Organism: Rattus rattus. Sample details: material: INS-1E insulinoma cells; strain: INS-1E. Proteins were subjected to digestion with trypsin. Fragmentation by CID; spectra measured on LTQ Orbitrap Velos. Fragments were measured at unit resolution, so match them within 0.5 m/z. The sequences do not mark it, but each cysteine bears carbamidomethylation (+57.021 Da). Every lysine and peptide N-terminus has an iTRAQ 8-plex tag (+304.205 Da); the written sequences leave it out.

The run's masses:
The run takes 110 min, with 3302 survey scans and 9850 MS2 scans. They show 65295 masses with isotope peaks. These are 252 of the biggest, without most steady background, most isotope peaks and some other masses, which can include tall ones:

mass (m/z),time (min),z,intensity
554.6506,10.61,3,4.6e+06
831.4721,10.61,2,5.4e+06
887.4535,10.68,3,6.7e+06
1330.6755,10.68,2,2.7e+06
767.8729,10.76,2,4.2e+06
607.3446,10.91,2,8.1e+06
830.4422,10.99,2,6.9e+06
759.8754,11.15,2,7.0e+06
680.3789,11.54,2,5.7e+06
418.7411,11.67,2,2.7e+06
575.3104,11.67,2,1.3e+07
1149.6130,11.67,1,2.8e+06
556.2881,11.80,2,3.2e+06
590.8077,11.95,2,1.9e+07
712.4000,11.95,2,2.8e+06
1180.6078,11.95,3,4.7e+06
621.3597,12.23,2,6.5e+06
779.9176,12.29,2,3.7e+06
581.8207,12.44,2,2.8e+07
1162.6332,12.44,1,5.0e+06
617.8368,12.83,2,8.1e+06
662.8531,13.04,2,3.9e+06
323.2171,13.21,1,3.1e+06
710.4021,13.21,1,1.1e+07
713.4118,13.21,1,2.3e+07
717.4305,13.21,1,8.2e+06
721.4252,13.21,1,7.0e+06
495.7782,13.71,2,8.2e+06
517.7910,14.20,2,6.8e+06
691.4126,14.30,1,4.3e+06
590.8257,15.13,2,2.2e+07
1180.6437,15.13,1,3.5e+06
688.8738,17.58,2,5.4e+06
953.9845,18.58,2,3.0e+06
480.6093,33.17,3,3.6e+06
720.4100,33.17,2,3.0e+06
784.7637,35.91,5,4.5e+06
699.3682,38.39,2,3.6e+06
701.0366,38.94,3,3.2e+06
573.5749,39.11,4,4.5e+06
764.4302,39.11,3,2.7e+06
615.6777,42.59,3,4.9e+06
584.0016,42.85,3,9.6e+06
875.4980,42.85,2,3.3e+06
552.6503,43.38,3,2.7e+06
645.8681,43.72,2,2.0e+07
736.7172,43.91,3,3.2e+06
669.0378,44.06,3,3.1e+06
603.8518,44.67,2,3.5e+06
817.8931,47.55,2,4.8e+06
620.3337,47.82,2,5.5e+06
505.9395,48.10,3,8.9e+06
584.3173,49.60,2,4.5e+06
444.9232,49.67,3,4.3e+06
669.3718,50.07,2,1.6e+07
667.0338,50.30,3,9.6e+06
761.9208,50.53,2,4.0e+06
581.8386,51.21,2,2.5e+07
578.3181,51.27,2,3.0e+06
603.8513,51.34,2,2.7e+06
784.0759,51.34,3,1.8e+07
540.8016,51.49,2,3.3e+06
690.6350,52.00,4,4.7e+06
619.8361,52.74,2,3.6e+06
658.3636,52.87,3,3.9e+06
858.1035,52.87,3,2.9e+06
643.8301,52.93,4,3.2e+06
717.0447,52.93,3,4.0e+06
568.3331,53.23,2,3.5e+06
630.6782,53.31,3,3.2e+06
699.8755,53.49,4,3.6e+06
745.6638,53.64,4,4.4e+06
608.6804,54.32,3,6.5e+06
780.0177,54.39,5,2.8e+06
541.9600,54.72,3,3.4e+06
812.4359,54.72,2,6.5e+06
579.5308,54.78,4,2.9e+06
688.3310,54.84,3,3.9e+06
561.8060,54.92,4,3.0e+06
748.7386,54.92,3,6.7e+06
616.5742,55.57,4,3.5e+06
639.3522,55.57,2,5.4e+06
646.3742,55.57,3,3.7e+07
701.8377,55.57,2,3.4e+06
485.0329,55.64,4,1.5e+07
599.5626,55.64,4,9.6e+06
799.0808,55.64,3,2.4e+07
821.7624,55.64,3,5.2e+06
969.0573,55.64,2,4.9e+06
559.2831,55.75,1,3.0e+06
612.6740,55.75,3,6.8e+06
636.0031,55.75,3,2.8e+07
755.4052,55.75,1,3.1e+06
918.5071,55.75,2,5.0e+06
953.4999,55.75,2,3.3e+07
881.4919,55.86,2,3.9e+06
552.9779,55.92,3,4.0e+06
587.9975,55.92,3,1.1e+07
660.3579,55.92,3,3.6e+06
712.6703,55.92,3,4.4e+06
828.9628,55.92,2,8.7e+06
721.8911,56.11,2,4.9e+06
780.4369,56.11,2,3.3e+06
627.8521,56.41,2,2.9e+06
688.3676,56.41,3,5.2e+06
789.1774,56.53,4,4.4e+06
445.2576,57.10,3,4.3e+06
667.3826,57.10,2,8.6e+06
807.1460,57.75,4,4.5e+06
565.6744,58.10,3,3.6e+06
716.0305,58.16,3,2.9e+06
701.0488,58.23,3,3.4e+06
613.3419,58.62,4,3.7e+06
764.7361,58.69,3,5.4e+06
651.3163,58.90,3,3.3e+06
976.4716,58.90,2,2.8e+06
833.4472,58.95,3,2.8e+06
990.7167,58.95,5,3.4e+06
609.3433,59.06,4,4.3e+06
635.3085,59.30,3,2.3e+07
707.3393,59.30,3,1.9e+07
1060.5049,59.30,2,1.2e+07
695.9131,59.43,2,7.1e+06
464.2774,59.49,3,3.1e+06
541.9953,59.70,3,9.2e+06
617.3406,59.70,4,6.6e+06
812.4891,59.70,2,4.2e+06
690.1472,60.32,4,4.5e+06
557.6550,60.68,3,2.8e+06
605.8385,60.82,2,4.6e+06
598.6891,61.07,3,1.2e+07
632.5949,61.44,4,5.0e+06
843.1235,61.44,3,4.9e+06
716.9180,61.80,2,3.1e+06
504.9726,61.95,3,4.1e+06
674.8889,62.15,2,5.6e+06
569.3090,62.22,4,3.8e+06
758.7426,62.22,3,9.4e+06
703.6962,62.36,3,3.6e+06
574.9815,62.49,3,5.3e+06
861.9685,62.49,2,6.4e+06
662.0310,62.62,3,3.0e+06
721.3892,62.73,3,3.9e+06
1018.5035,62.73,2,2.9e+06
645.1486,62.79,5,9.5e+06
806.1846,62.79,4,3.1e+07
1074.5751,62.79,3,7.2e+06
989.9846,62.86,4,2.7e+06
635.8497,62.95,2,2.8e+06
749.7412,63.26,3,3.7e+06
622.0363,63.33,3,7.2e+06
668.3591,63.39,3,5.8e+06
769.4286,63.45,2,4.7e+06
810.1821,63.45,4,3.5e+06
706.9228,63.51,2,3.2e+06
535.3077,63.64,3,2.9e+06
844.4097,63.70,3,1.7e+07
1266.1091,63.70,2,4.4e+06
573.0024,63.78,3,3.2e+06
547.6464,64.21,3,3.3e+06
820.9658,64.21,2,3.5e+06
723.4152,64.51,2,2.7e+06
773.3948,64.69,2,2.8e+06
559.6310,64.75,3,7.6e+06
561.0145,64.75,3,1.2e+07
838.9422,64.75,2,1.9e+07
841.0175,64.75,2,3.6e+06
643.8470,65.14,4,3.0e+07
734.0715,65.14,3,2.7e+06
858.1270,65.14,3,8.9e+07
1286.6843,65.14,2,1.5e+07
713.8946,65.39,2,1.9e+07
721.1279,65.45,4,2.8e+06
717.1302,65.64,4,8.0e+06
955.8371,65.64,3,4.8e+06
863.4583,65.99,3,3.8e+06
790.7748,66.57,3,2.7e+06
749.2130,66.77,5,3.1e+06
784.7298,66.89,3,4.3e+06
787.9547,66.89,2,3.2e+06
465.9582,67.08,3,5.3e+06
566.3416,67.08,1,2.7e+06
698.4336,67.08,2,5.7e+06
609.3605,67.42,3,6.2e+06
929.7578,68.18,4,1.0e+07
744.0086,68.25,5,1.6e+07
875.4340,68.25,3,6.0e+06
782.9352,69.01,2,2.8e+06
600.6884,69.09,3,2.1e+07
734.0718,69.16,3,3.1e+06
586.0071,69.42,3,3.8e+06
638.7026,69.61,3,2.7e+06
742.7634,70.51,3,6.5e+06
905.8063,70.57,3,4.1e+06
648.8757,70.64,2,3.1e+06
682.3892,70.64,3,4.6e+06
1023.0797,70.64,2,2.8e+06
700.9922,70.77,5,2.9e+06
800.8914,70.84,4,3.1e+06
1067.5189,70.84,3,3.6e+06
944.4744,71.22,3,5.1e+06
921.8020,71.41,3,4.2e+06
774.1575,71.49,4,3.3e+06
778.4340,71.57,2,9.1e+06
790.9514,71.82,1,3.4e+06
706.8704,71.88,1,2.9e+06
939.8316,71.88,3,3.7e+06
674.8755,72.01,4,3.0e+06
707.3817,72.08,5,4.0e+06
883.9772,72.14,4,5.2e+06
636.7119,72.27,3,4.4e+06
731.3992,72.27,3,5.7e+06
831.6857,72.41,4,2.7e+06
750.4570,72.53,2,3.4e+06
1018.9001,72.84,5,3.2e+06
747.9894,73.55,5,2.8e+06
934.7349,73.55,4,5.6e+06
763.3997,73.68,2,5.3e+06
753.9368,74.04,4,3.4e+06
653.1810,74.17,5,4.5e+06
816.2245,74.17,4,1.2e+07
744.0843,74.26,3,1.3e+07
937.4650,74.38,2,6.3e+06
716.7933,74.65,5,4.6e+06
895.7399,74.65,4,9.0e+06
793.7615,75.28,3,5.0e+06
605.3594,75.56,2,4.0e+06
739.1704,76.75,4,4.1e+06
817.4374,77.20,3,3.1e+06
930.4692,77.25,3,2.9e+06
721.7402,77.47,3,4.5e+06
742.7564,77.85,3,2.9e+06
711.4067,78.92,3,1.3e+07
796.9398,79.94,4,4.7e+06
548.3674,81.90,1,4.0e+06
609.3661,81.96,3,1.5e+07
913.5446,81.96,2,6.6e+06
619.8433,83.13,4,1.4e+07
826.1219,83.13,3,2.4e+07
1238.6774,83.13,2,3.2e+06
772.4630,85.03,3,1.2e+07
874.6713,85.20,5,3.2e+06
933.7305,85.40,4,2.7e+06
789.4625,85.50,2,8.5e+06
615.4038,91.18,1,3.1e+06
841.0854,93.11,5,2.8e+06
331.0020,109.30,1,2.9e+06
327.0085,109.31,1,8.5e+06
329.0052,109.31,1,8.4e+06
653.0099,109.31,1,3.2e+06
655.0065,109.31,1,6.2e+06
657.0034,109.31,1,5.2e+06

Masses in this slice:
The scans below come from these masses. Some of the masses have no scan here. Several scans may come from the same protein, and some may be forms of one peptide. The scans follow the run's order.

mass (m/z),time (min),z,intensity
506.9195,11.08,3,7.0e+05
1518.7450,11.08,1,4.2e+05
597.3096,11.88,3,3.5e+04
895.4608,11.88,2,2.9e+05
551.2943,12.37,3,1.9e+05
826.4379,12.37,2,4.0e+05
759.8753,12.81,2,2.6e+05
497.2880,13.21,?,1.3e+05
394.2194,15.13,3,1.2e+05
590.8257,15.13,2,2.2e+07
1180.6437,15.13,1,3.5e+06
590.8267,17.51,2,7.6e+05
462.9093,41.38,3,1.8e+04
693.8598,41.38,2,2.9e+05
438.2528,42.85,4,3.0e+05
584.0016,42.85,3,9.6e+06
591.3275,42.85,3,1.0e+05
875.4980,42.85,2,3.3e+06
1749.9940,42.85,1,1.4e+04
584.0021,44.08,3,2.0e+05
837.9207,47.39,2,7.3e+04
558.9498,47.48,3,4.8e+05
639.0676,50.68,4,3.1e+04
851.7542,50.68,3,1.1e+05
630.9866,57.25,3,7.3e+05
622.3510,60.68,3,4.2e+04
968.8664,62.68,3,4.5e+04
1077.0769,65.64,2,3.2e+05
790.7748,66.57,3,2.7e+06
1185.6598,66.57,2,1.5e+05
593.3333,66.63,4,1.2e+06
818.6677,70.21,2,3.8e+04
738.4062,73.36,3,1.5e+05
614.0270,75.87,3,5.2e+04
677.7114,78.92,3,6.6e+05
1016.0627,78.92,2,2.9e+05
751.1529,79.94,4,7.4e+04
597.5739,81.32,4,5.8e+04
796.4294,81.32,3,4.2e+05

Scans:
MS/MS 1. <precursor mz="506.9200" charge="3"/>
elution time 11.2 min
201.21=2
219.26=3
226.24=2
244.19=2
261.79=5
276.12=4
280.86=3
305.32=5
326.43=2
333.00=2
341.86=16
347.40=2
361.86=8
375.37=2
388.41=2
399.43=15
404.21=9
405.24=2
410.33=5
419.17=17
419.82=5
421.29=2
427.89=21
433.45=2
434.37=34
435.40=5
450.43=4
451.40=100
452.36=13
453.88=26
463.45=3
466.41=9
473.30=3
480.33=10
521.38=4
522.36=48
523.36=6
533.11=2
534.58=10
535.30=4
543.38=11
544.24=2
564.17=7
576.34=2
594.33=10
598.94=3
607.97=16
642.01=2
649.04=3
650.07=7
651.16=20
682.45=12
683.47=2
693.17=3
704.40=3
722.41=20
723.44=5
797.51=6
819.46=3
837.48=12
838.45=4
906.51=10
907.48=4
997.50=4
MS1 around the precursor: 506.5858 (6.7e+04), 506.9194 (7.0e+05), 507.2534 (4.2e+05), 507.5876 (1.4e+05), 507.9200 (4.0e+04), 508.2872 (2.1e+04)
Candidate sequences:
1. ECGADCAK, probability 99%
Peak annotations: 226.24 y1 2+ | 261.79 y2 2+ | 341.86 y3 2+ | 361.86 b4 2+ | 399.43 y4 2+ | 419.17 b5 2+ | 433.45 y1-H2O | 434.37 b1 | 435.40 b1 13C | 451.40 y1 | 452.36 y1 13C | 463.45 y6 2+ | 522.36 y2 | 523.36 y2 13C | 534.58 b7 2+ or y7-H2O 2+ | 543.38 y7 2+ | 594.33 b2 | 682.45 y3 | 683.47 y3 13C | 704.40 b4-H2O | 722.41 b4 | 723.44 b4 13C | 797.51 y4 | 819.46 b5-H2O | 837.48 b5 | 838.45 b5 13C | 997.50 b6

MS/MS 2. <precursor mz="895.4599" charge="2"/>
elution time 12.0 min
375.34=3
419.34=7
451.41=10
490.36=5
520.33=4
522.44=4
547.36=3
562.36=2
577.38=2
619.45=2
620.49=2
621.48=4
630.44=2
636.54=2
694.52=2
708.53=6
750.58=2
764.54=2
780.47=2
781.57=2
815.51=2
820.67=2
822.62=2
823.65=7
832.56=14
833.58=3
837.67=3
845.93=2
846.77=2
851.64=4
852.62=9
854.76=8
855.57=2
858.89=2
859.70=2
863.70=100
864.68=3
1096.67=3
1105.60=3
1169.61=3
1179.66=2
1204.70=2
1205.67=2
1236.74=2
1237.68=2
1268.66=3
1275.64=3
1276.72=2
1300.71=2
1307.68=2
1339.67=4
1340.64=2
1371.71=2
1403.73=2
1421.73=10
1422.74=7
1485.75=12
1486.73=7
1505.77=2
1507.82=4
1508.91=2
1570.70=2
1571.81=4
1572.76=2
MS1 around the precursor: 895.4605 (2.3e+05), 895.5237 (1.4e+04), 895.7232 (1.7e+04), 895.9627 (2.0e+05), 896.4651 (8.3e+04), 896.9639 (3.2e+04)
Candidate sequences:
1. NAGM(ox)SDGSEVAK, probability 90%
Peak annotations: 419.34 b1 | 451.41 y1 | 490.36 b2 | 522.44 y2 | 547.36 b3 | 621.48 y3 | 694.52 b4 | 750.58 y4 | 781.57 b5 | 837.67 y5 | 1096.67 y8 | 1169.61 b9 | 1268.66 b10 | 1339.67 b11 | 1340.64 b11 13C | 1371.71 y11

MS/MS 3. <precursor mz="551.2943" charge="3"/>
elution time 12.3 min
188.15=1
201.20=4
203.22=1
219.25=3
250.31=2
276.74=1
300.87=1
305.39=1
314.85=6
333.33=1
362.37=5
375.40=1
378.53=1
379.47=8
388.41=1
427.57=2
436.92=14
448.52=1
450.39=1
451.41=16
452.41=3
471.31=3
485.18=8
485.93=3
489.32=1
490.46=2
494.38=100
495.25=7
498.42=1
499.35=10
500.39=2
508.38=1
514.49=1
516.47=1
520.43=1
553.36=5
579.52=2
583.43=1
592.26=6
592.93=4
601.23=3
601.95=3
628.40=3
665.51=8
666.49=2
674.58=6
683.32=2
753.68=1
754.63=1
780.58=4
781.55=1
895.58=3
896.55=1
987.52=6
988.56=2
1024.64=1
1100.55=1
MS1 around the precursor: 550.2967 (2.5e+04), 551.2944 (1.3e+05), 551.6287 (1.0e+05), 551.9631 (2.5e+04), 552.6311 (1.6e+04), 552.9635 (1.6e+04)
Candidate sequences:
1. GHEEDDITK, probability 99%
Peak annotations: 250.31 b2 2+ | 314.85 b3 2+ | 362.37 b1 | 379.47 b4 2+ | 436.92 b5 2+ | 451.41 y1 | 452.41 y1 13C | 471.31 a2 | 485.18 b6-H2O 2+ | 494.38 b6 2+ | 499.35 b2 | 500.39 b2 13C | 601.23 b8 2+ | 628.40 b3 | 665.51 y3 | 666.49 y3 13C | 780.58 y4 | 781.55 y4 13C | 895.58 y5 | 896.55 y5 13C | 987.52 b6 | 988.56 b6 13C | 1024.64 y6 | 1100.55 b7

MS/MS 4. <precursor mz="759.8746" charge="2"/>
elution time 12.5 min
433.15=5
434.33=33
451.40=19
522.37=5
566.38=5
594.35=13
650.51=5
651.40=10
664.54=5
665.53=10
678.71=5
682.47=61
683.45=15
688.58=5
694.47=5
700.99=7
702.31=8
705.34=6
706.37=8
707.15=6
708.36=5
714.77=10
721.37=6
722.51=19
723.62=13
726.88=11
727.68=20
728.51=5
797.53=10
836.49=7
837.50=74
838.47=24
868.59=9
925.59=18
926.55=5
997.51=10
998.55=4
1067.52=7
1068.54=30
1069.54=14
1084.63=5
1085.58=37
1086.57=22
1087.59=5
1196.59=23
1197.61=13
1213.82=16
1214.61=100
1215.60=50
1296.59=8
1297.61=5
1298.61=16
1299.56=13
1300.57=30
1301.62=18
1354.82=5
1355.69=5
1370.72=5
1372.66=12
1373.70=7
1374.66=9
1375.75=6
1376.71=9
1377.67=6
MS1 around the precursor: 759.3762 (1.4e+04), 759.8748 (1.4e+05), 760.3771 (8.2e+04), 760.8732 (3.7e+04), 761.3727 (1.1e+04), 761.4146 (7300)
Same neutral mass as scan 1, in a different charge state. Recurring here: scan 1's b2, b4, b5, b6, y1, y2, y3 and y4.
Candidate sequences:
1. ECGADCAK, probability 99%
Peak annotations: 434.33 b1 | 451.40 y1 | 522.37 y2 | 566.38 a2 | 594.35 b2 | 651.40 b3 | 664.54 y3-H2O | 665.53 y3-NH3 | 682.47 y3 | 683.45 y3 13C | 694.47 a4 | 722.51 b4 | 797.53 y4 | 837.50 b5 | 838.47 b5 13C | 868.59 y5 | 925.59 y6 | 926.55 y6 13C | 997.51 b6 | 998.55 b6 13C | 1067.52 y7-H2O | 1068.54 b7 | 1069.54 b7 13C | 1085.58 y7 | 1086.57 y7 13C

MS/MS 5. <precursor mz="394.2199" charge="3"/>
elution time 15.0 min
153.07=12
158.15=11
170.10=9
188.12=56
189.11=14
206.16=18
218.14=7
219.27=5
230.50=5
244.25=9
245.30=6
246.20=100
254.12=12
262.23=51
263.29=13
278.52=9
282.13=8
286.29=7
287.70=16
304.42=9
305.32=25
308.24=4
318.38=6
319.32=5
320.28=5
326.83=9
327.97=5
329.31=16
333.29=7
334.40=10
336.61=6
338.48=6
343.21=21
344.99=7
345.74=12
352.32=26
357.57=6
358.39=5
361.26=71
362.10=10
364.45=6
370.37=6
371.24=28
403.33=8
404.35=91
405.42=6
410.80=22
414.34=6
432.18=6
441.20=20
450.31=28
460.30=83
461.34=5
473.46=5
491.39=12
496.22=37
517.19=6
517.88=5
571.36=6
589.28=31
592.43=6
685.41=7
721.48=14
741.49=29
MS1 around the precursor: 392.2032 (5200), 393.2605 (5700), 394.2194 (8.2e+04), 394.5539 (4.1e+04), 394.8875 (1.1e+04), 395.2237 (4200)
Candidate sequences:
1. VSTEVDAR, probability 99%
Peak annotations: 158.15 y1-NH3 | 246.20 y2 | 343.21 y3-H2O | 345.74 y6 2+ | 352.32 b4-H2O 2+ | 361.26 y3 | 362.10 y3 13C | 404.35 b1 | 405.42 b1 13C | 410.80 b5 2+ | 460.30 y4 | 461.34 y4 13C | 473.46 b2-H2O | 491.39 b2 | 571.36 y5-H2O | 589.28 y5 | 592.43 b3 | 721.48 b4

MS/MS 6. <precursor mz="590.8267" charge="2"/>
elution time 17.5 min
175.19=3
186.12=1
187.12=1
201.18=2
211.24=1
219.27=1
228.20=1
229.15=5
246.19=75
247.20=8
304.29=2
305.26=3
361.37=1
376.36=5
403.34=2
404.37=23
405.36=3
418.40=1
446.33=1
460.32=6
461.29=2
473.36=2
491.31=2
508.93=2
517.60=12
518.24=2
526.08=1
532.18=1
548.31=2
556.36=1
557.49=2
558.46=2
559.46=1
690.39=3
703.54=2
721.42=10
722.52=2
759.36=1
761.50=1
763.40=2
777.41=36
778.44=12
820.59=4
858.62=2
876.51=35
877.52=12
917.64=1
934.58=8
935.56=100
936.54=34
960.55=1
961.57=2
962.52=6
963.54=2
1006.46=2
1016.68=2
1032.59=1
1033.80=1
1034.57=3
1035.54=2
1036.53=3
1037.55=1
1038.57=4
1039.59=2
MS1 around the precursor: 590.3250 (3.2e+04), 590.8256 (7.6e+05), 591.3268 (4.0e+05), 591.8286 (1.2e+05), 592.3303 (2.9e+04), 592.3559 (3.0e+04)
Same neutral mass as scan 5, at another charge, but 2 min later. The peaks in common include that scan's b1, b2, b4, y2 and y4.
Candidate sequences:
1. VSTEVDAR, probability 99%
Peak annotations: 175.19 y1 | 229.15 y2-NH3 | 246.19 y2 | 376.36 a1 | 404.37 b1 | 405.36 b1 13C | 460.32 y4 | 461.29 y4 13C | 473.36 b2-H2O | 491.31 b2 | 690.39 y6 | 721.42 b4 | 722.52 b4 13C | 777.41 y7 | 778.44 y7 13C | 820.59 b5 | 935.56 b6 | 936.54 b6 13C | 1006.46 b7

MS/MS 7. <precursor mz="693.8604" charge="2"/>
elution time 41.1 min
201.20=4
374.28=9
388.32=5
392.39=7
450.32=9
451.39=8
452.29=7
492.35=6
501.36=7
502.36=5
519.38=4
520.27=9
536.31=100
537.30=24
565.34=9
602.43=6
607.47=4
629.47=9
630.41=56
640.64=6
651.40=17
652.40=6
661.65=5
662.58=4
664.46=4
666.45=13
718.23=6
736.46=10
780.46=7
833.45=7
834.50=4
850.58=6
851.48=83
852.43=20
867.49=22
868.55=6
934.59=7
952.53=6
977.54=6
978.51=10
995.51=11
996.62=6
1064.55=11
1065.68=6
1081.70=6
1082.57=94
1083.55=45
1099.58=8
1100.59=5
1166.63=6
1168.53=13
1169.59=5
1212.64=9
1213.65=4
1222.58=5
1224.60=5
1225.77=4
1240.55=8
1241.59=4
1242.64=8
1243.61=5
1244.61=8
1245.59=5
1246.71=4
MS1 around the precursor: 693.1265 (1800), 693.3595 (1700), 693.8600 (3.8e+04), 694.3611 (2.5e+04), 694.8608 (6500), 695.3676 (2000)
Candidate sequences:
1. SQSEDTFLR, probability 99%
Peak annotations: 392.39 b1 | 492.35 a2 | 519.38 y4-NH3 | 520.27 b2 | 536.31 y4 | 537.30 y4 13C | 607.47 b3 | 651.40 y5 | 652.40 y5 13C | 736.46 b4 | 780.46 y6 | 833.45 b5-H2O | 851.48 b5 | 852.43 b5 13C | 867.49 y7 | 868.55 y7 13C | 934.59 b6-H2O | 952.53 b6 | 977.54 y8-H2O | 978.51 y8-NH3 | 995.51 y8 | 996.62 y8 13C | 1081.70 b7-H2O | 1082.57 b7-NH3 | 1083.55 b7-NH3 13C | 1099.58 b7 | 1100.59 b7 13C | 1212.64 b8 | 1213.65 b8 13C

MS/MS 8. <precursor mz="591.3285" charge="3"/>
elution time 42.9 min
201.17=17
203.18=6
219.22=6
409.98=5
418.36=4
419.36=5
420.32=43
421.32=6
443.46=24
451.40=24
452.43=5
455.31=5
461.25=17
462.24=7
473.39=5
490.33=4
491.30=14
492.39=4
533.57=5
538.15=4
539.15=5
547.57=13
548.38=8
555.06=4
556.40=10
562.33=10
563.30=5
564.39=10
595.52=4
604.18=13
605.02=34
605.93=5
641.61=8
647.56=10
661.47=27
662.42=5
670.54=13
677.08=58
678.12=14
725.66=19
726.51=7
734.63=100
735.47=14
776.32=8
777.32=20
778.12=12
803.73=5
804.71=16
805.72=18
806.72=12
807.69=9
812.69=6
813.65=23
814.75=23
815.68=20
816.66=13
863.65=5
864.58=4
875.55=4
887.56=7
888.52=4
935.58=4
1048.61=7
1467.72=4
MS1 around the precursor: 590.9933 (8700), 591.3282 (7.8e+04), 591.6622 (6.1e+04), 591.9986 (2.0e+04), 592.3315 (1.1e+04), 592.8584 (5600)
Candidate sequences:
1. DALGPEGQNIK plus a sodium ion in place of a proton (+21.982 Da), site not determined, probability 90%
Peak annotations: 420.32 b1 | 421.32 b1 13C | 451.40 y1 | 452.43 y1 13C | 455.31 b6 2+ | 473.39 b2-H2O | 491.30 b2 | 492.39 b2 13C | 556.40 y7 2+ | 564.39 y2 | 605.02 b9 2+ | 641.61 y9 2+ | 677.08 y10 2+ | 863.65 y5 | 864.58 y5 13C

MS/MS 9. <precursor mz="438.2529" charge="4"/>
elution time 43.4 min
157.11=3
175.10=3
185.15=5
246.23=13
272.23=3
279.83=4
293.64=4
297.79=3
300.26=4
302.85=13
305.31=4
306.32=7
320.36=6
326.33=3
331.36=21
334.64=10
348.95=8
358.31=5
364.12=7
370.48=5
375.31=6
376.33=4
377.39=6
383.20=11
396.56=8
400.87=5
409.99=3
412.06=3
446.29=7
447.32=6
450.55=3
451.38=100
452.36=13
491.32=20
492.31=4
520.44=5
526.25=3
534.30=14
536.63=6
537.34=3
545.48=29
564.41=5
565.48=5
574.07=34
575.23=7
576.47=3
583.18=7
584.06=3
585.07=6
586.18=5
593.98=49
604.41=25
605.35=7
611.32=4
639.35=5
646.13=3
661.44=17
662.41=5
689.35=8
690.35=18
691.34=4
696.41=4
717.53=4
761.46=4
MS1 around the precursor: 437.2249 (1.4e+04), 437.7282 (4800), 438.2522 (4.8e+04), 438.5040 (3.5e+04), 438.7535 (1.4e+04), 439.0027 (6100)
Relative to scan 8, the neutral mass is about 21.98 Da lighter. The peaks in common include that scan's b2, y1 and y2. Shifted by that mass, divided by the ion's charge: scan 8's b9 2+ to 593.98, y7 2+ to 545.48.
Candidate sequences:
1. DALGPEGQNIK, probability 99%
Peak annotations: 246.23 b2 2+ | 302.85 b3 2+ | 451.38 y1 | 452.36 y1 13C | 491.32 b2 | 492.31 b2 13C | 545.48 y7 2+ | 564.41 y2 | 574.07 y8 2+ | 593.98 b9 2+ | 604.41 b3 | 605.35 b3 13C | 661.44 b4 | 662.41 b4 13C

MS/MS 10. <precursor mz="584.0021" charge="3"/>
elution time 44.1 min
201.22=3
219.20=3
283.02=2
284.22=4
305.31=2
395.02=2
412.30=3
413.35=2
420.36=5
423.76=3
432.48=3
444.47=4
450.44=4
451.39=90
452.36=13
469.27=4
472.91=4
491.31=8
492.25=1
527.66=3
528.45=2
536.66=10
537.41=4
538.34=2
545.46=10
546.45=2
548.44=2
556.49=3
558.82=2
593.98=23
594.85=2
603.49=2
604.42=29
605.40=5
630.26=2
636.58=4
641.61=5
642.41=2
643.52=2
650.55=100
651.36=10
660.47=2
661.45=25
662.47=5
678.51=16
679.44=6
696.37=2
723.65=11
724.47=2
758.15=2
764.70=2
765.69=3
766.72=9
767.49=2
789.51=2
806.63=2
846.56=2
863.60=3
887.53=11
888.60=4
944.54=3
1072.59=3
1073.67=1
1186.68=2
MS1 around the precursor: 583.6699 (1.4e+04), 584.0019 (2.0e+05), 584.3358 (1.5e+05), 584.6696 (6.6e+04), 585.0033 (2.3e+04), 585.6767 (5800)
The same neutral mass as scan 9, in a different charge state. Shared peaks include that scan's b2, b3, b4, b9 2+, y1 and y7 2+.
Candidate sequences:
1. DALGPEGQNIK, probability 99%
Peak annotations: 420.36 b1 | 432.48 y5 2+ | 444.47 b6 2+ | 451.39 y1 | 452.36 y1 13C | 472.91 b7 2+ | 491.31 b2 | 492.25 b2 13C | 536.66 b8 2+ or y7-H2O 2+ | 545.46 y7 2+ | 593.98 b9 2+ | 604.42 b3 | 605.40 b3 13C | 650.55 b10 2+ | 660.47 y3-H2O | 661.45 b4 | 662.47 b4 13C | 678.51 y3 | 679.44 y3 13C | 806.63 y4 | 846.56 y5-NH3 | 863.60 y5 | 887.53 b6 | 888.60 b6 13C | 944.54 b7 | 1072.59 b8 | 1073.67 b8 13C | 1186.68 b9

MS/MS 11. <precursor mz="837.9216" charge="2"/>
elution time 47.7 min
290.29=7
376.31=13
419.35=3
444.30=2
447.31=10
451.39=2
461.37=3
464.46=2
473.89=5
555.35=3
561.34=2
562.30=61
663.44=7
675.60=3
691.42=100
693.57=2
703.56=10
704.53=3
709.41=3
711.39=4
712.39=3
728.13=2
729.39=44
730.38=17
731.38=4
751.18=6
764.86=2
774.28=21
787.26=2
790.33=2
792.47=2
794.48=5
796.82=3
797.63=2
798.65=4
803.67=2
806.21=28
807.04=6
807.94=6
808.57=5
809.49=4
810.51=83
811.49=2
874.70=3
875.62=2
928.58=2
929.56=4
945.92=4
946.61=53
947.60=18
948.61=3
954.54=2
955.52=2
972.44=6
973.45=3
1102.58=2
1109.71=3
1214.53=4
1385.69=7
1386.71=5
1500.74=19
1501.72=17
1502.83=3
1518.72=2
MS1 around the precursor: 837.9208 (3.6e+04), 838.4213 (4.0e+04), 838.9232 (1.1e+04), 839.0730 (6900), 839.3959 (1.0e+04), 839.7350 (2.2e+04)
Candidate sequences:
1. RIEQDYFEDR, probability 99%
Peak annotations: 290.29 y2 | 419.35 y3 | 461.37 b1 | 675.60 a3 | 703.56 b3 | 704.53 b3 13C | 711.39 y5-H2O | 729.39 y5 | 730.38 y5 13C | 928.58 b5-H2O | 929.56 b5-NH3 | 946.61 b5 | 947.60 b5 13C | 954.54 y7-H2O | 972.44 y7 | 973.45 y7 13C | 1109.71 b6 | 1214.53 y9 | 1385.69 b8 | 1386.71 b8 13C | 1500.74 b9 | 1501.72 b9 13C

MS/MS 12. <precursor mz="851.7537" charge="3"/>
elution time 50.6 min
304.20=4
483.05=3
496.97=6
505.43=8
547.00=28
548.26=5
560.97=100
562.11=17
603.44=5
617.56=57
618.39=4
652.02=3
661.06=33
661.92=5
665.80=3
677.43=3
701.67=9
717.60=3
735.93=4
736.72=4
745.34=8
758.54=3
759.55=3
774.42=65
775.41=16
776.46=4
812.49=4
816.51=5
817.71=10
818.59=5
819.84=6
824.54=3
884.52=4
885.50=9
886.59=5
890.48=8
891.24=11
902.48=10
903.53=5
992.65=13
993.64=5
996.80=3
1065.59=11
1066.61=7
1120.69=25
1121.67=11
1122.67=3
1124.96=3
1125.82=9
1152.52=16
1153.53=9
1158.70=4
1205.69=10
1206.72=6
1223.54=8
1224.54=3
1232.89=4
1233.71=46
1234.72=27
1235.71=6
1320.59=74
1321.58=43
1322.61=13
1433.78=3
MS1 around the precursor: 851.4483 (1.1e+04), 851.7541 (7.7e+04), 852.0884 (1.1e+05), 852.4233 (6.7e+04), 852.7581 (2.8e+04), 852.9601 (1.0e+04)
Candidate sequences:
1. ARPEAYQIPASYQPDEEER, probability 99%
Peak annotations: 304.20 y2 | 496.97 b6 2+ | 560.97 b7 2+ | 603.44 y10-H2O 2+ | 617.56 b8 2+ | 661.06 y11 2+ | 677.43 y5 | 701.67 b10 2+ | 717.60 y12 2+ | 735.93 b11-H2O 2+ | 758.54 b4 | 774.42 y6 | 775.41 y6 13C | 812.49 b5-NH3 | 817.71 b12-H2O 2+ | 884.52 y7-H2O | 885.50 y7-NH3 | 886.59 y7-NH3 13C | 890.48 b13 2+ | 902.48 y7 | 903.53 y7 13C | 992.65 b6 | 993.64 b6 13C | 996.80 b15 2+ | 1065.59 y8 | 1066.61 y8 13C | 1120.69 b7 | 1121.67 b7 13C | 1125.82 b17 2+ | 1152.52 y9 | 1153.53 y9 13C | 1223.54 y10 | 1224.54 y10 13C | 1233.71 b8 | 1234.72 b8 13C | 1320.59 y11 | 1321.58 y11 13C | 1433.78 y12

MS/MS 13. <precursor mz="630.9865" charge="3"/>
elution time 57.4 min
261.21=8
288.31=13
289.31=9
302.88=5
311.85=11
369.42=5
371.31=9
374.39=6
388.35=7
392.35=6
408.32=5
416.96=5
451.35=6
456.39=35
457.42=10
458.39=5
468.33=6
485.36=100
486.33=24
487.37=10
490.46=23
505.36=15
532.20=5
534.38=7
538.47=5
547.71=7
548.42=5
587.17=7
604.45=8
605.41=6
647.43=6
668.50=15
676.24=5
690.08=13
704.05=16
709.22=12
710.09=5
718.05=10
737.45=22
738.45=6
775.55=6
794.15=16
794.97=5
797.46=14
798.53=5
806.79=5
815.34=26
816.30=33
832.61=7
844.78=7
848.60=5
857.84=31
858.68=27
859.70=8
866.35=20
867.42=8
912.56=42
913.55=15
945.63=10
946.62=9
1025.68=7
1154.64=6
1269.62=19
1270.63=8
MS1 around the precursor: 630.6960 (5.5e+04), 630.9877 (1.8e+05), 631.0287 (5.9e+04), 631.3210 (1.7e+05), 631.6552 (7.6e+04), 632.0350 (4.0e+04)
Candidate sequences:
1. SLYEDLEDHPNVR, probability 99%
Peak annotations: 311.85 y5 2+ | 369.42 y6 2+ | 371.31 y3-NH3 | 388.35 y3 | 392.35 b1 | 468.33 y4-NH3 | 485.36 y4 | 486.33 y4 13C | 490.46 y8 2+ | 505.36 b2 | 547.71 y9 2+ | 668.50 b3 | 704.05 b9 2+ | 737.45 y6 | 738.45 y6 13C | 797.46 b4 | 798.53 b4 13C | 866.35 y7 | 867.42 y7 13C | 912.56 b5 | 913.55 b5 13C | 1025.68 b6 | 1154.64 b7 | 1269.62 b8 | 1270.63 b8 13C

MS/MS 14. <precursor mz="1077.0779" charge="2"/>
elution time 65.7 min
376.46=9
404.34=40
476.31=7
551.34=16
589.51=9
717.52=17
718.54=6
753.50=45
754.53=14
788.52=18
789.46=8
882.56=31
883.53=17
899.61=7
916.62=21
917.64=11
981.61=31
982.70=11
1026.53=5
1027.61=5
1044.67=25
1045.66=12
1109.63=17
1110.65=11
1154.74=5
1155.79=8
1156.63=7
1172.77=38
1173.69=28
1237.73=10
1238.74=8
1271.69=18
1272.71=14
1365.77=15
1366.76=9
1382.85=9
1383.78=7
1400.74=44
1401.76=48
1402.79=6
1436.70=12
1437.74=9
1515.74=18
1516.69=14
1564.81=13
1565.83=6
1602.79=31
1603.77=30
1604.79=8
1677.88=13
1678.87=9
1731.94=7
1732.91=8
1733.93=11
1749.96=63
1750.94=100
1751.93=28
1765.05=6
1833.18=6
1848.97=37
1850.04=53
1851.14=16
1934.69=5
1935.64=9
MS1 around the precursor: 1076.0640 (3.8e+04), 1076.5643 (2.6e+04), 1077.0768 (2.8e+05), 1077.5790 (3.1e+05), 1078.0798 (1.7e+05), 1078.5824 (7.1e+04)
Candidate sequences:
1. VFSDEVQQQAQLSTIR, probability 99%
Peak annotations: 376.46 a1 | 404.34 b1 | 476.31 y4 | 551.34 b2 | 589.51 y5 | 717.52 y6 | 718.54 y6 13C | 753.50 b4 | 754.53 b4 13C | 788.52 y7 | 789.46 y7 13C | 882.56 b5 | 883.53 b5 13C | 899.61 y8-NH3 | 916.62 y8 | 917.64 y8 13C | 981.61 b6 | 982.70 b6 13C | 1026.53 y9-H2O | 1027.61 y9-NH3 | 1044.67 y9 | 1045.66 y9 13C | 1109.63 b7 | 1110.65 b7 13C | 1154.74 y10-H2O | 1172.77 y10 | 1173.69 y10 13C | 1237.73 b8 | 1238.74 b8 13C | 1271.69 y11 | 1272.71 y11 13C | 1365.77 b9 | 1366.76 b9 13C | 1382.85 y12-H2O | 1400.74 y12 | 1401.76 y12 13C | 1436.70 b10 | 1437.74 b10 13C | 1515.74 y13 | 1516.69 y13 13C | 1564.81 b11 | 1565.83 b11 13C | 1602.79 y14 | 1603.77 y14 13C | 1677.88 b12 | 1678.87 b12 13C | 1731.94 y15-H2O | 1732.91 y15-NH3 | 1733.93 y15-NH3 13C | 1749.96 y15 | 1765.05 b13 | 1848.97 b14-NH3

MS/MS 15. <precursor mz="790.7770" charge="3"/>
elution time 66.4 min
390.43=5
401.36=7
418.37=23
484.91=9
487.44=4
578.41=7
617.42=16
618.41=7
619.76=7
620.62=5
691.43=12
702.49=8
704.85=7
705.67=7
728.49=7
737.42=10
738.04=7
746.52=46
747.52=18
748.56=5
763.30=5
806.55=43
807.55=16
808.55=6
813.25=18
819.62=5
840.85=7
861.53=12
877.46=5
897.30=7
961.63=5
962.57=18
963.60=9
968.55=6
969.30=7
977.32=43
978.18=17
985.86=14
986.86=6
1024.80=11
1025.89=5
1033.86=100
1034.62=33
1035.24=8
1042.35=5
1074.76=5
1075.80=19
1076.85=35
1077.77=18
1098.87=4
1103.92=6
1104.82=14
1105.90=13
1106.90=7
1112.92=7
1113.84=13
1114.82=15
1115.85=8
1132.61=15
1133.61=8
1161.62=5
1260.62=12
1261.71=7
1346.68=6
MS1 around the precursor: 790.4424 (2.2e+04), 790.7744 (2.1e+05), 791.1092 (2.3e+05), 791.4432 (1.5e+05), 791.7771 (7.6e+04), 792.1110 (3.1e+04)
Candidate sequences:
1. ICIDKGLTDESEILR, probability 99%
Peak annotations: 390.43 a1 | 401.36 y3 | 418.37 b1 | 578.41 b2 | 617.42 y5 | 618.41 y5 13C | 691.43 b3 | 728.49 y6-H2O | 746.52 y6 | 747.52 y6 13C | 806.55 b4 | 807.55 b4 13C | 813.25 b9 2+ | 861.53 y7 | 897.30 y13 2+ | 962.57 y8 | 963.60 y8 13C | 977.32 y14 2+ | 985.86 b12 2+ | 1042.35 b13 2+ | 1098.87 b14 2+ | 1132.61 y10 | 1133.61 y10 13C

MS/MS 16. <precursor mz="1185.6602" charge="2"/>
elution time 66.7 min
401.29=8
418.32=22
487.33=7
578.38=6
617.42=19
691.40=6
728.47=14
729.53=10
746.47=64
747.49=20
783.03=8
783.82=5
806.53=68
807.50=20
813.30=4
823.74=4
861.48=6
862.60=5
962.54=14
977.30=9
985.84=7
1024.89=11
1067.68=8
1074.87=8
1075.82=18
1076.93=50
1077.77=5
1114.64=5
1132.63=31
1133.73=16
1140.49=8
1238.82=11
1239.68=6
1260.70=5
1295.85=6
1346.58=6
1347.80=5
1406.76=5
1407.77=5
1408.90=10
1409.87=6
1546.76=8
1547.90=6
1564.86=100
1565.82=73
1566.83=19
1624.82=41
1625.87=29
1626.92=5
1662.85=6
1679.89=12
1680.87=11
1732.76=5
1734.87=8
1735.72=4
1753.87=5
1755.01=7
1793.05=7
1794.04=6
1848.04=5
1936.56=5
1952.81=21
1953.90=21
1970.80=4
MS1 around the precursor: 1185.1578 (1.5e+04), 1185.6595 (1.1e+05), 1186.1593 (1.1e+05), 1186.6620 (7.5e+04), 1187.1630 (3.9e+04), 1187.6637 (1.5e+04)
The same neutral mass as scan 15, at another charge and at about the same time. Shared peaks include scan 15's b4, y3, y5, y6, y7, y8, y10 and y14 2+.
Candidate sequences:
1. ICIDKGLTDESEILR, probability 99%
Peak annotations: 401.29 y3 | 418.32 b1 | 578.38 b2 | 617.42 y5 | 691.40 b3 | 728.47 y6-H2O | 746.47 y6 | 747.49 y6 13C | 783.03 y11 2+ | 806.53 b4 | 807.50 b4 13C | 861.48 y7 | 962.54 y8 | 977.30 y14 2+ | 1075.82 y9 | 1114.64 y10-H2O | 1132.63 y10 | 1133.73 y10 13C | 1238.82 b5 | 1239.68 b5 13C | 1295.85 b6 | 1408.90 b7 | 1409.87 b7 13C | 1564.86 y11 | 1565.82 y11 13C | 1624.82 b9 | 1625.87 b9 13C | 1662.85 y12-NH3 | 1679.89 y12 | 1680.87 y12 13C | 1753.87 b10 | 1755.01 b10 13C | 1793.05 y13 | 1794.04 y13 13C

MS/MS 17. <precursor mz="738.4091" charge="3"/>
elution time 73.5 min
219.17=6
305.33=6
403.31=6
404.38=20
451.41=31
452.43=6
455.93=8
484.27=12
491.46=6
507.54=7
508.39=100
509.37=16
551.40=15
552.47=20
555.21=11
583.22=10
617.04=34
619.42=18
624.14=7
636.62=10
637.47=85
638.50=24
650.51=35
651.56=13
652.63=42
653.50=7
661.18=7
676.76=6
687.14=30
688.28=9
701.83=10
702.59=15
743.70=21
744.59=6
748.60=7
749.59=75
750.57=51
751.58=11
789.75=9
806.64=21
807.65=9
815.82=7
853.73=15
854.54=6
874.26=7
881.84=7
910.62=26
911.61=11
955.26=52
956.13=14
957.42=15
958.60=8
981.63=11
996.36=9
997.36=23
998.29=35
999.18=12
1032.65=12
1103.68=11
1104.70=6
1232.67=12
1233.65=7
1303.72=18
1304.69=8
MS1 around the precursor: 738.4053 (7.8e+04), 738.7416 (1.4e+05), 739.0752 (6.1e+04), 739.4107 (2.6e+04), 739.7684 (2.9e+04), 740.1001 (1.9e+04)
Candidate sequences:
1. VFVVGPEAEACLEGK, probability 99%
Peak annotations: 404.38 b1 | 451.41 y1 | 452.43 y1 13C | 455.93 y5 2+ | 508.39 y2 | 509.37 y2 13C | 551.40 b2 | 552.47 b8 2+ | 617.04 b9 2+ | 619.42 y3-H2O | 637.47 y3 | 638.50 y3 13C | 650.51 b3 | 651.56 b3 13C | 652.63 b10 2+ | 749.59 b4 | 750.57 y4 | 751.58 y4 13C | 806.64 b5 | 807.65 b5 13C | 853.73 b13 2+ | 910.62 y5 | 911.61 y5 13C | 981.63 y6 | 1032.65 b7 | 1103.68 b8 | 1104.70 b8 13C | 1232.67 b9 | 1233.65 b9 13C | 1303.72 b10 | 1304.69 b10 13C

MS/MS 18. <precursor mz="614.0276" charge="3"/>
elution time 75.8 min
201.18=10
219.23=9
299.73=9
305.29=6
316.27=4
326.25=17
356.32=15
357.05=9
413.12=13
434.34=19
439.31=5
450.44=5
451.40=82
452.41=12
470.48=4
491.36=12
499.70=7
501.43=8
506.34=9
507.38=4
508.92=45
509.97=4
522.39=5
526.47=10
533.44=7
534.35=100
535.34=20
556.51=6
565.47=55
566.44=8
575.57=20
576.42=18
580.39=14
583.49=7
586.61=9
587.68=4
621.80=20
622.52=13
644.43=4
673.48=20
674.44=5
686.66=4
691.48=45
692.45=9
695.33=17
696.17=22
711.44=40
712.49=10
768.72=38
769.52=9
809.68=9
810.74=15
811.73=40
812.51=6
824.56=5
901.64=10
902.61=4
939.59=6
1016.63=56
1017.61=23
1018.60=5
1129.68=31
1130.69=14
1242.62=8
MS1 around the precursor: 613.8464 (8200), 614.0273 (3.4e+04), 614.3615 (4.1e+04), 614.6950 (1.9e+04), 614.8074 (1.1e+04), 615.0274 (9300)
Candidate sequences:
1. EGLSPLDLLM(ox)K, probability 99%
Peak annotations: 299.73 y2 2+ | 356.32 y3 2+ | 413.12 y4 2+ | 434.34 b1 | 451.40 y1 | 452.41 y1 13C | 470.48 y5 2+ | 491.36 b2 | 508.92 b7 2+ | 556.51 b8-H2O 2+ | 565.47 b8 2+ | 575.57 y7 2+ | 580.39 y2-H2O | 621.80 b9 2+ | 673.48 b4-H2O | 674.44 b4-H2O 13C | 686.66 b10-H2O 2+ | 691.48 b4 | 692.45 b4 13C | 711.44 y3 | 712.49 y3 13C | 824.56 y4 | 901.64 b6 | 902.61 b6 13C | 939.59 y5 | 1016.63 b7 | 1017.61 b7 13C | 1129.68 b8 | 1130.69 b8 13C

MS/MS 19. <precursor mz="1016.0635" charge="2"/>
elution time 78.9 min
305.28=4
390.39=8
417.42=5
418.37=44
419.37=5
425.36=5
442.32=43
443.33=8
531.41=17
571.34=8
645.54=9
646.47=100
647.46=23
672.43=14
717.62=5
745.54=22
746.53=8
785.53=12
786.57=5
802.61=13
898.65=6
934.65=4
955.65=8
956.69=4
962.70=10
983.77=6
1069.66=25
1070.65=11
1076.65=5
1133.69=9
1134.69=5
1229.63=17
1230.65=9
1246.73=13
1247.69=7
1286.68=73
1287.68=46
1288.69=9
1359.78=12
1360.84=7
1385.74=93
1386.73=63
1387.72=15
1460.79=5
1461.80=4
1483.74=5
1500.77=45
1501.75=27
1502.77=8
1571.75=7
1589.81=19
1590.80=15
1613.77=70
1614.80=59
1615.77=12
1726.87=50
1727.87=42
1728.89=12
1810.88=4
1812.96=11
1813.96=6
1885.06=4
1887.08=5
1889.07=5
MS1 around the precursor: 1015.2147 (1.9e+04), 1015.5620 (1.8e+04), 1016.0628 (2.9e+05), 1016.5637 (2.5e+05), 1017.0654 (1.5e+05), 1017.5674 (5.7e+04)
Candidate sequences:
1. ILDVGCGGGLLTEPLGR, probability 99%
Peak annotations: 390.39 a1 | 418.37 b1 | 419.37 b1 13C | 425.36 y4-NH3 | 442.32 y4 | 443.33 y4 13C | 531.41 b2 | 571.34 y5 | 646.47 b3 | 647.46 b3 13C | 672.43 y6 | 717.62 a4 | 745.54 b4 | 746.53 b4 13C | 785.53 y7 | 786.57 y7 13C | 802.61 b5 | 898.65 y8 | 934.65 a6 | 955.65 y9 | 956.69 y9 13C | 962.70 b6 | 1069.66 y11 | 1070.65 y11 13C | 1076.65 b8 | 1133.69 b9 | 1134.69 b9 13C | 1229.63 y12 | 1230.65 y12 13C | 1246.73 b10 | 1247.69 b10 13C | 1286.68 y13 | 1287.68 y13 13C | 1359.78 b11 | 1360.84 b11 13C | 1385.74 y14 | 1386.73 y14 13C | 1460.79 b12 | 1461.80 b12 13C | 1483.74 y15-NH3 | 1500.77 y15 | 1501.75 y15 13C | 1571.75 b13-H2O | 1589.81 b13 | 1590.80 b13 13C | 1613.77 y16 | 1614.80 y16 13C

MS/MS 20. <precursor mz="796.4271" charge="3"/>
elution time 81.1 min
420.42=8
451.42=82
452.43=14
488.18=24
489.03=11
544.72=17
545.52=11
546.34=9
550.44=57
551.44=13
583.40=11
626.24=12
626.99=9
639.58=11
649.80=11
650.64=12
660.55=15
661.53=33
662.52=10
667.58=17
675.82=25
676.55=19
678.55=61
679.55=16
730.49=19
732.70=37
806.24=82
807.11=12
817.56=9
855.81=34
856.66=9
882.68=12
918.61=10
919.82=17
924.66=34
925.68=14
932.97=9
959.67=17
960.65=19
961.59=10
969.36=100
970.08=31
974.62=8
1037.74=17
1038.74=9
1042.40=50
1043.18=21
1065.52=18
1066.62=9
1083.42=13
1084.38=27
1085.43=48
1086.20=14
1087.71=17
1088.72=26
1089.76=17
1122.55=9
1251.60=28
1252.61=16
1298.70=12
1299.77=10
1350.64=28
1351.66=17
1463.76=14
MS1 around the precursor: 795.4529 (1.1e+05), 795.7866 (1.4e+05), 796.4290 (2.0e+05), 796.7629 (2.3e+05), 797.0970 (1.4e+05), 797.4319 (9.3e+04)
Candidate sequences:
1. DYFSTFGEVLM(ox)VQVK, probability 99%
Peak annotations: 420.42 b1 | 451.42 y1 | 452.43 y1 13C | 550.44 y2 | 551.44 y2 13C | 583.40 b2 | 660.55 y3-H2O | 661.53 y3-NH3 or y9 2+ | 675.82 b9 2+ | 678.55 y3 | 679.55 y3 13C | 730.49 b3 | 732.70 b10 2+ | 806.24 b11 2+ | 817.56 b4 | 855.81 b12 2+ | 918.61 b5 | 919.82 b13 2+ | 924.66 y5 | 925.68 y5 13C | 969.36 b14 2+ | 1037.74 y6 | 1038.74 y6 13C | 1065.52 b6 | 1066.62 b6 13C | 1122.55 b7 | 1251.60 b8 | 1252.61 b8 13C | 1350.64 b9 | 1351.66 b9 13C | 1463.76 b10

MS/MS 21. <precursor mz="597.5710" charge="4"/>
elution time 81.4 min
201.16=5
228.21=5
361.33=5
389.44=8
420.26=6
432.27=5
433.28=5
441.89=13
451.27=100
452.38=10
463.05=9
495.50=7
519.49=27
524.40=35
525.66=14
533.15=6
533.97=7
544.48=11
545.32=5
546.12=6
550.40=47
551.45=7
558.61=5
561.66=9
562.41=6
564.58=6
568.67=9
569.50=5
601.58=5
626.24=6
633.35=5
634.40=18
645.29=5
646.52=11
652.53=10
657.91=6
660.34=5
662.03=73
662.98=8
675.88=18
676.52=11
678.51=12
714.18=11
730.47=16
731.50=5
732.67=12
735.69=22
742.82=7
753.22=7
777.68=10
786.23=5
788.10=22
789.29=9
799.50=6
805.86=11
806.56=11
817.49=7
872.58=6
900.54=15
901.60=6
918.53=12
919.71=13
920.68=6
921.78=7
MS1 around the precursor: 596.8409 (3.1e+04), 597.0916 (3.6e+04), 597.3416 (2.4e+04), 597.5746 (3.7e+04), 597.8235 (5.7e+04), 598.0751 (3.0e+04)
Same neutral mass as scan 20, in a different charge state and at about the same time. Shared peaks include scan 20's b5, b9 2+, b10 2+, b11 2+, b13 2+, y1, y2 and y3.
Candidate sequences:
1. DYFSTFGEVLM(ox)VQVK, probability 99%
Peak annotations: 389.44 y4 2+ | 420.26 b1 | 451.27 y1 | 452.38 y1 13C | 463.05 y5 2+ | 519.49 y6 2+ | 550.40 y2 | 551.45 y2 13C | 633.35 y8 2+ | 662.03 y9 2+ | 675.88 b9 2+ | 678.51 y3 | 730.47 b3 | 731.50 b3 13C | 732.67 b10 2+ | 735.69 y10 2+ | 777.68 y4 or y11-NH3 2+ | 786.23 y11 2+ | 799.50 b4-H2O | 805.86 b11 2+ | 817.49 b4 | 900.54 b5-H2O | 901.60 b5-H2O 13C | 918.53 b5 | 919.71 b13 2+

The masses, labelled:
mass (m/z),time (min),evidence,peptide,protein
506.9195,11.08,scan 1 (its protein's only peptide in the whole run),ECGADCAK,Nans (rests on one peptide)
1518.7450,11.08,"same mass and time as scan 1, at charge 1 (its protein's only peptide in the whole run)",ECGADCAK,Nans (rests on one peptide)
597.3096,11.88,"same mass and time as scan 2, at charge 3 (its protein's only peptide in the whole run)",NAGM(ox)SDGSEVAK,Hint2 (rests on one peptide)
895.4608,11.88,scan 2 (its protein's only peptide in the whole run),NAGM(ox)SDGSEVAK,Hint2 (rests on one peptide)
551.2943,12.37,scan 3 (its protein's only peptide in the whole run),GHEEDDITK,Wfs1 (rests on one peptide)
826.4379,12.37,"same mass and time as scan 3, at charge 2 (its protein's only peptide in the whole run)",GHEEDDITK,Wfs1 (rests on one peptide)
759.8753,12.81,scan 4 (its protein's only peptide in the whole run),ECGADCAK,Nans (rests on one peptide)
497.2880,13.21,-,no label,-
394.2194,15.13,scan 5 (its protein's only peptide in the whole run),VSTEVDAR,Taldo1 (rests on one peptide)
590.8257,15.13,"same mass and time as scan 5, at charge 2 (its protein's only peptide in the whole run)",VSTEVDAR,Taldo1 (rests on one peptide)
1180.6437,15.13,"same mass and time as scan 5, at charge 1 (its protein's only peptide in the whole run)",VSTEVDAR,Taldo1 (rests on one peptide)
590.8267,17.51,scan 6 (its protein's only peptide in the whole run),VSTEVDAR,Taldo1 (rests on one peptide)
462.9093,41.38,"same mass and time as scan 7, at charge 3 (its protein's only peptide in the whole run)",SQSEDTFLR,Znf652 (rests on one peptide)
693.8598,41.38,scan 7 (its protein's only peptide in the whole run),SQSEDTFLR,Znf652 (rests on one peptide)
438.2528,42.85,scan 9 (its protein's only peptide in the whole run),DALGPEGQNIK,Pklr (rests on one peptide)
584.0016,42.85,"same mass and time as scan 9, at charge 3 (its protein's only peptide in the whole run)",DALGPEGQNIK,Pklr (rests on one peptide)
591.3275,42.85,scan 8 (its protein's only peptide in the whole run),"DALGPEGQNIK, carrying a sodium ion in place of a proton (+21.982 Da) at an undetermined site",Pklr (rests on one peptide)
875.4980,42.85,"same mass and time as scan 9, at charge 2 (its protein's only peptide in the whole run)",DALGPEGQNIK,Pklr (rests on one peptide)
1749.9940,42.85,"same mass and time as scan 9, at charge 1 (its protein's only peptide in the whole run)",DALGPEGQNIK,Pklr (rests on one peptide)
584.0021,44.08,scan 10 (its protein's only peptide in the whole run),DALGPEGQNIK,Pklr (rests on one peptide)
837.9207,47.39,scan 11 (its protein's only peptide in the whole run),RIEQDYFEDR,Mtx2 (rests on one peptide)
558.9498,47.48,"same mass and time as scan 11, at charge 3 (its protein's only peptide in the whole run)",RIEQDYFEDR,Mtx2 (rests on one peptide)
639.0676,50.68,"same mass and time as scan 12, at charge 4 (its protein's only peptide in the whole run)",ARPEAYQIPASYQPDEEER,Rbck1 (rests on one peptide)
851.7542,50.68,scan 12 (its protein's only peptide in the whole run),ARPEAYQIPASYQPDEEER,Rbck1 (rests on one peptide)
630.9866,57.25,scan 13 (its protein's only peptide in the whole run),SLYEDLEDHPNVR,Vhl (rests on one peptide)
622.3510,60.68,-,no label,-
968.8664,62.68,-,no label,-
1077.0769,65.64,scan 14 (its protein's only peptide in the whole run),VFSDEVQQQAQLSTIR,Eif3l (rests on one peptide)
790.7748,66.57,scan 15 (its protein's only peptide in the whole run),ICIDKGLTDESEILR,Hid1 (rests on one peptide)
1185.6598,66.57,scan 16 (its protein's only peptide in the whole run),ICIDKGLTDESEILR,Hid1 (rests on one peptide)
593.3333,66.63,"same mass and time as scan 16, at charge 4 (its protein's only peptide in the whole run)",ICIDKGLTDESEILR,Hid1 (rests on one peptide)
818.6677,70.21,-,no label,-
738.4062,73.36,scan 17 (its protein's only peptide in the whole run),VFVVGPEAEACLEGK,Scaf1 (rests on one peptide)
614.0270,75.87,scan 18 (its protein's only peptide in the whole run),EGLSPLDLLM(ox)K,Ibtk (rests on one peptide)
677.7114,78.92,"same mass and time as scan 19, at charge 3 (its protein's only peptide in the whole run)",ILDVGCGGGLLTEPLGR,Coq3 (rests on one peptide)
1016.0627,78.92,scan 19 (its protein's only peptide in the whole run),ILDVGCGGGLLTEPLGR,Coq3 (rests on one peptide)
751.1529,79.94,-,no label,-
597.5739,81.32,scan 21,DYFSTFGEVLM(ox)VQVK,Tardbp
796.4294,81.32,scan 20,DYFSTFGEVLM(ox)VQVK,Tardbp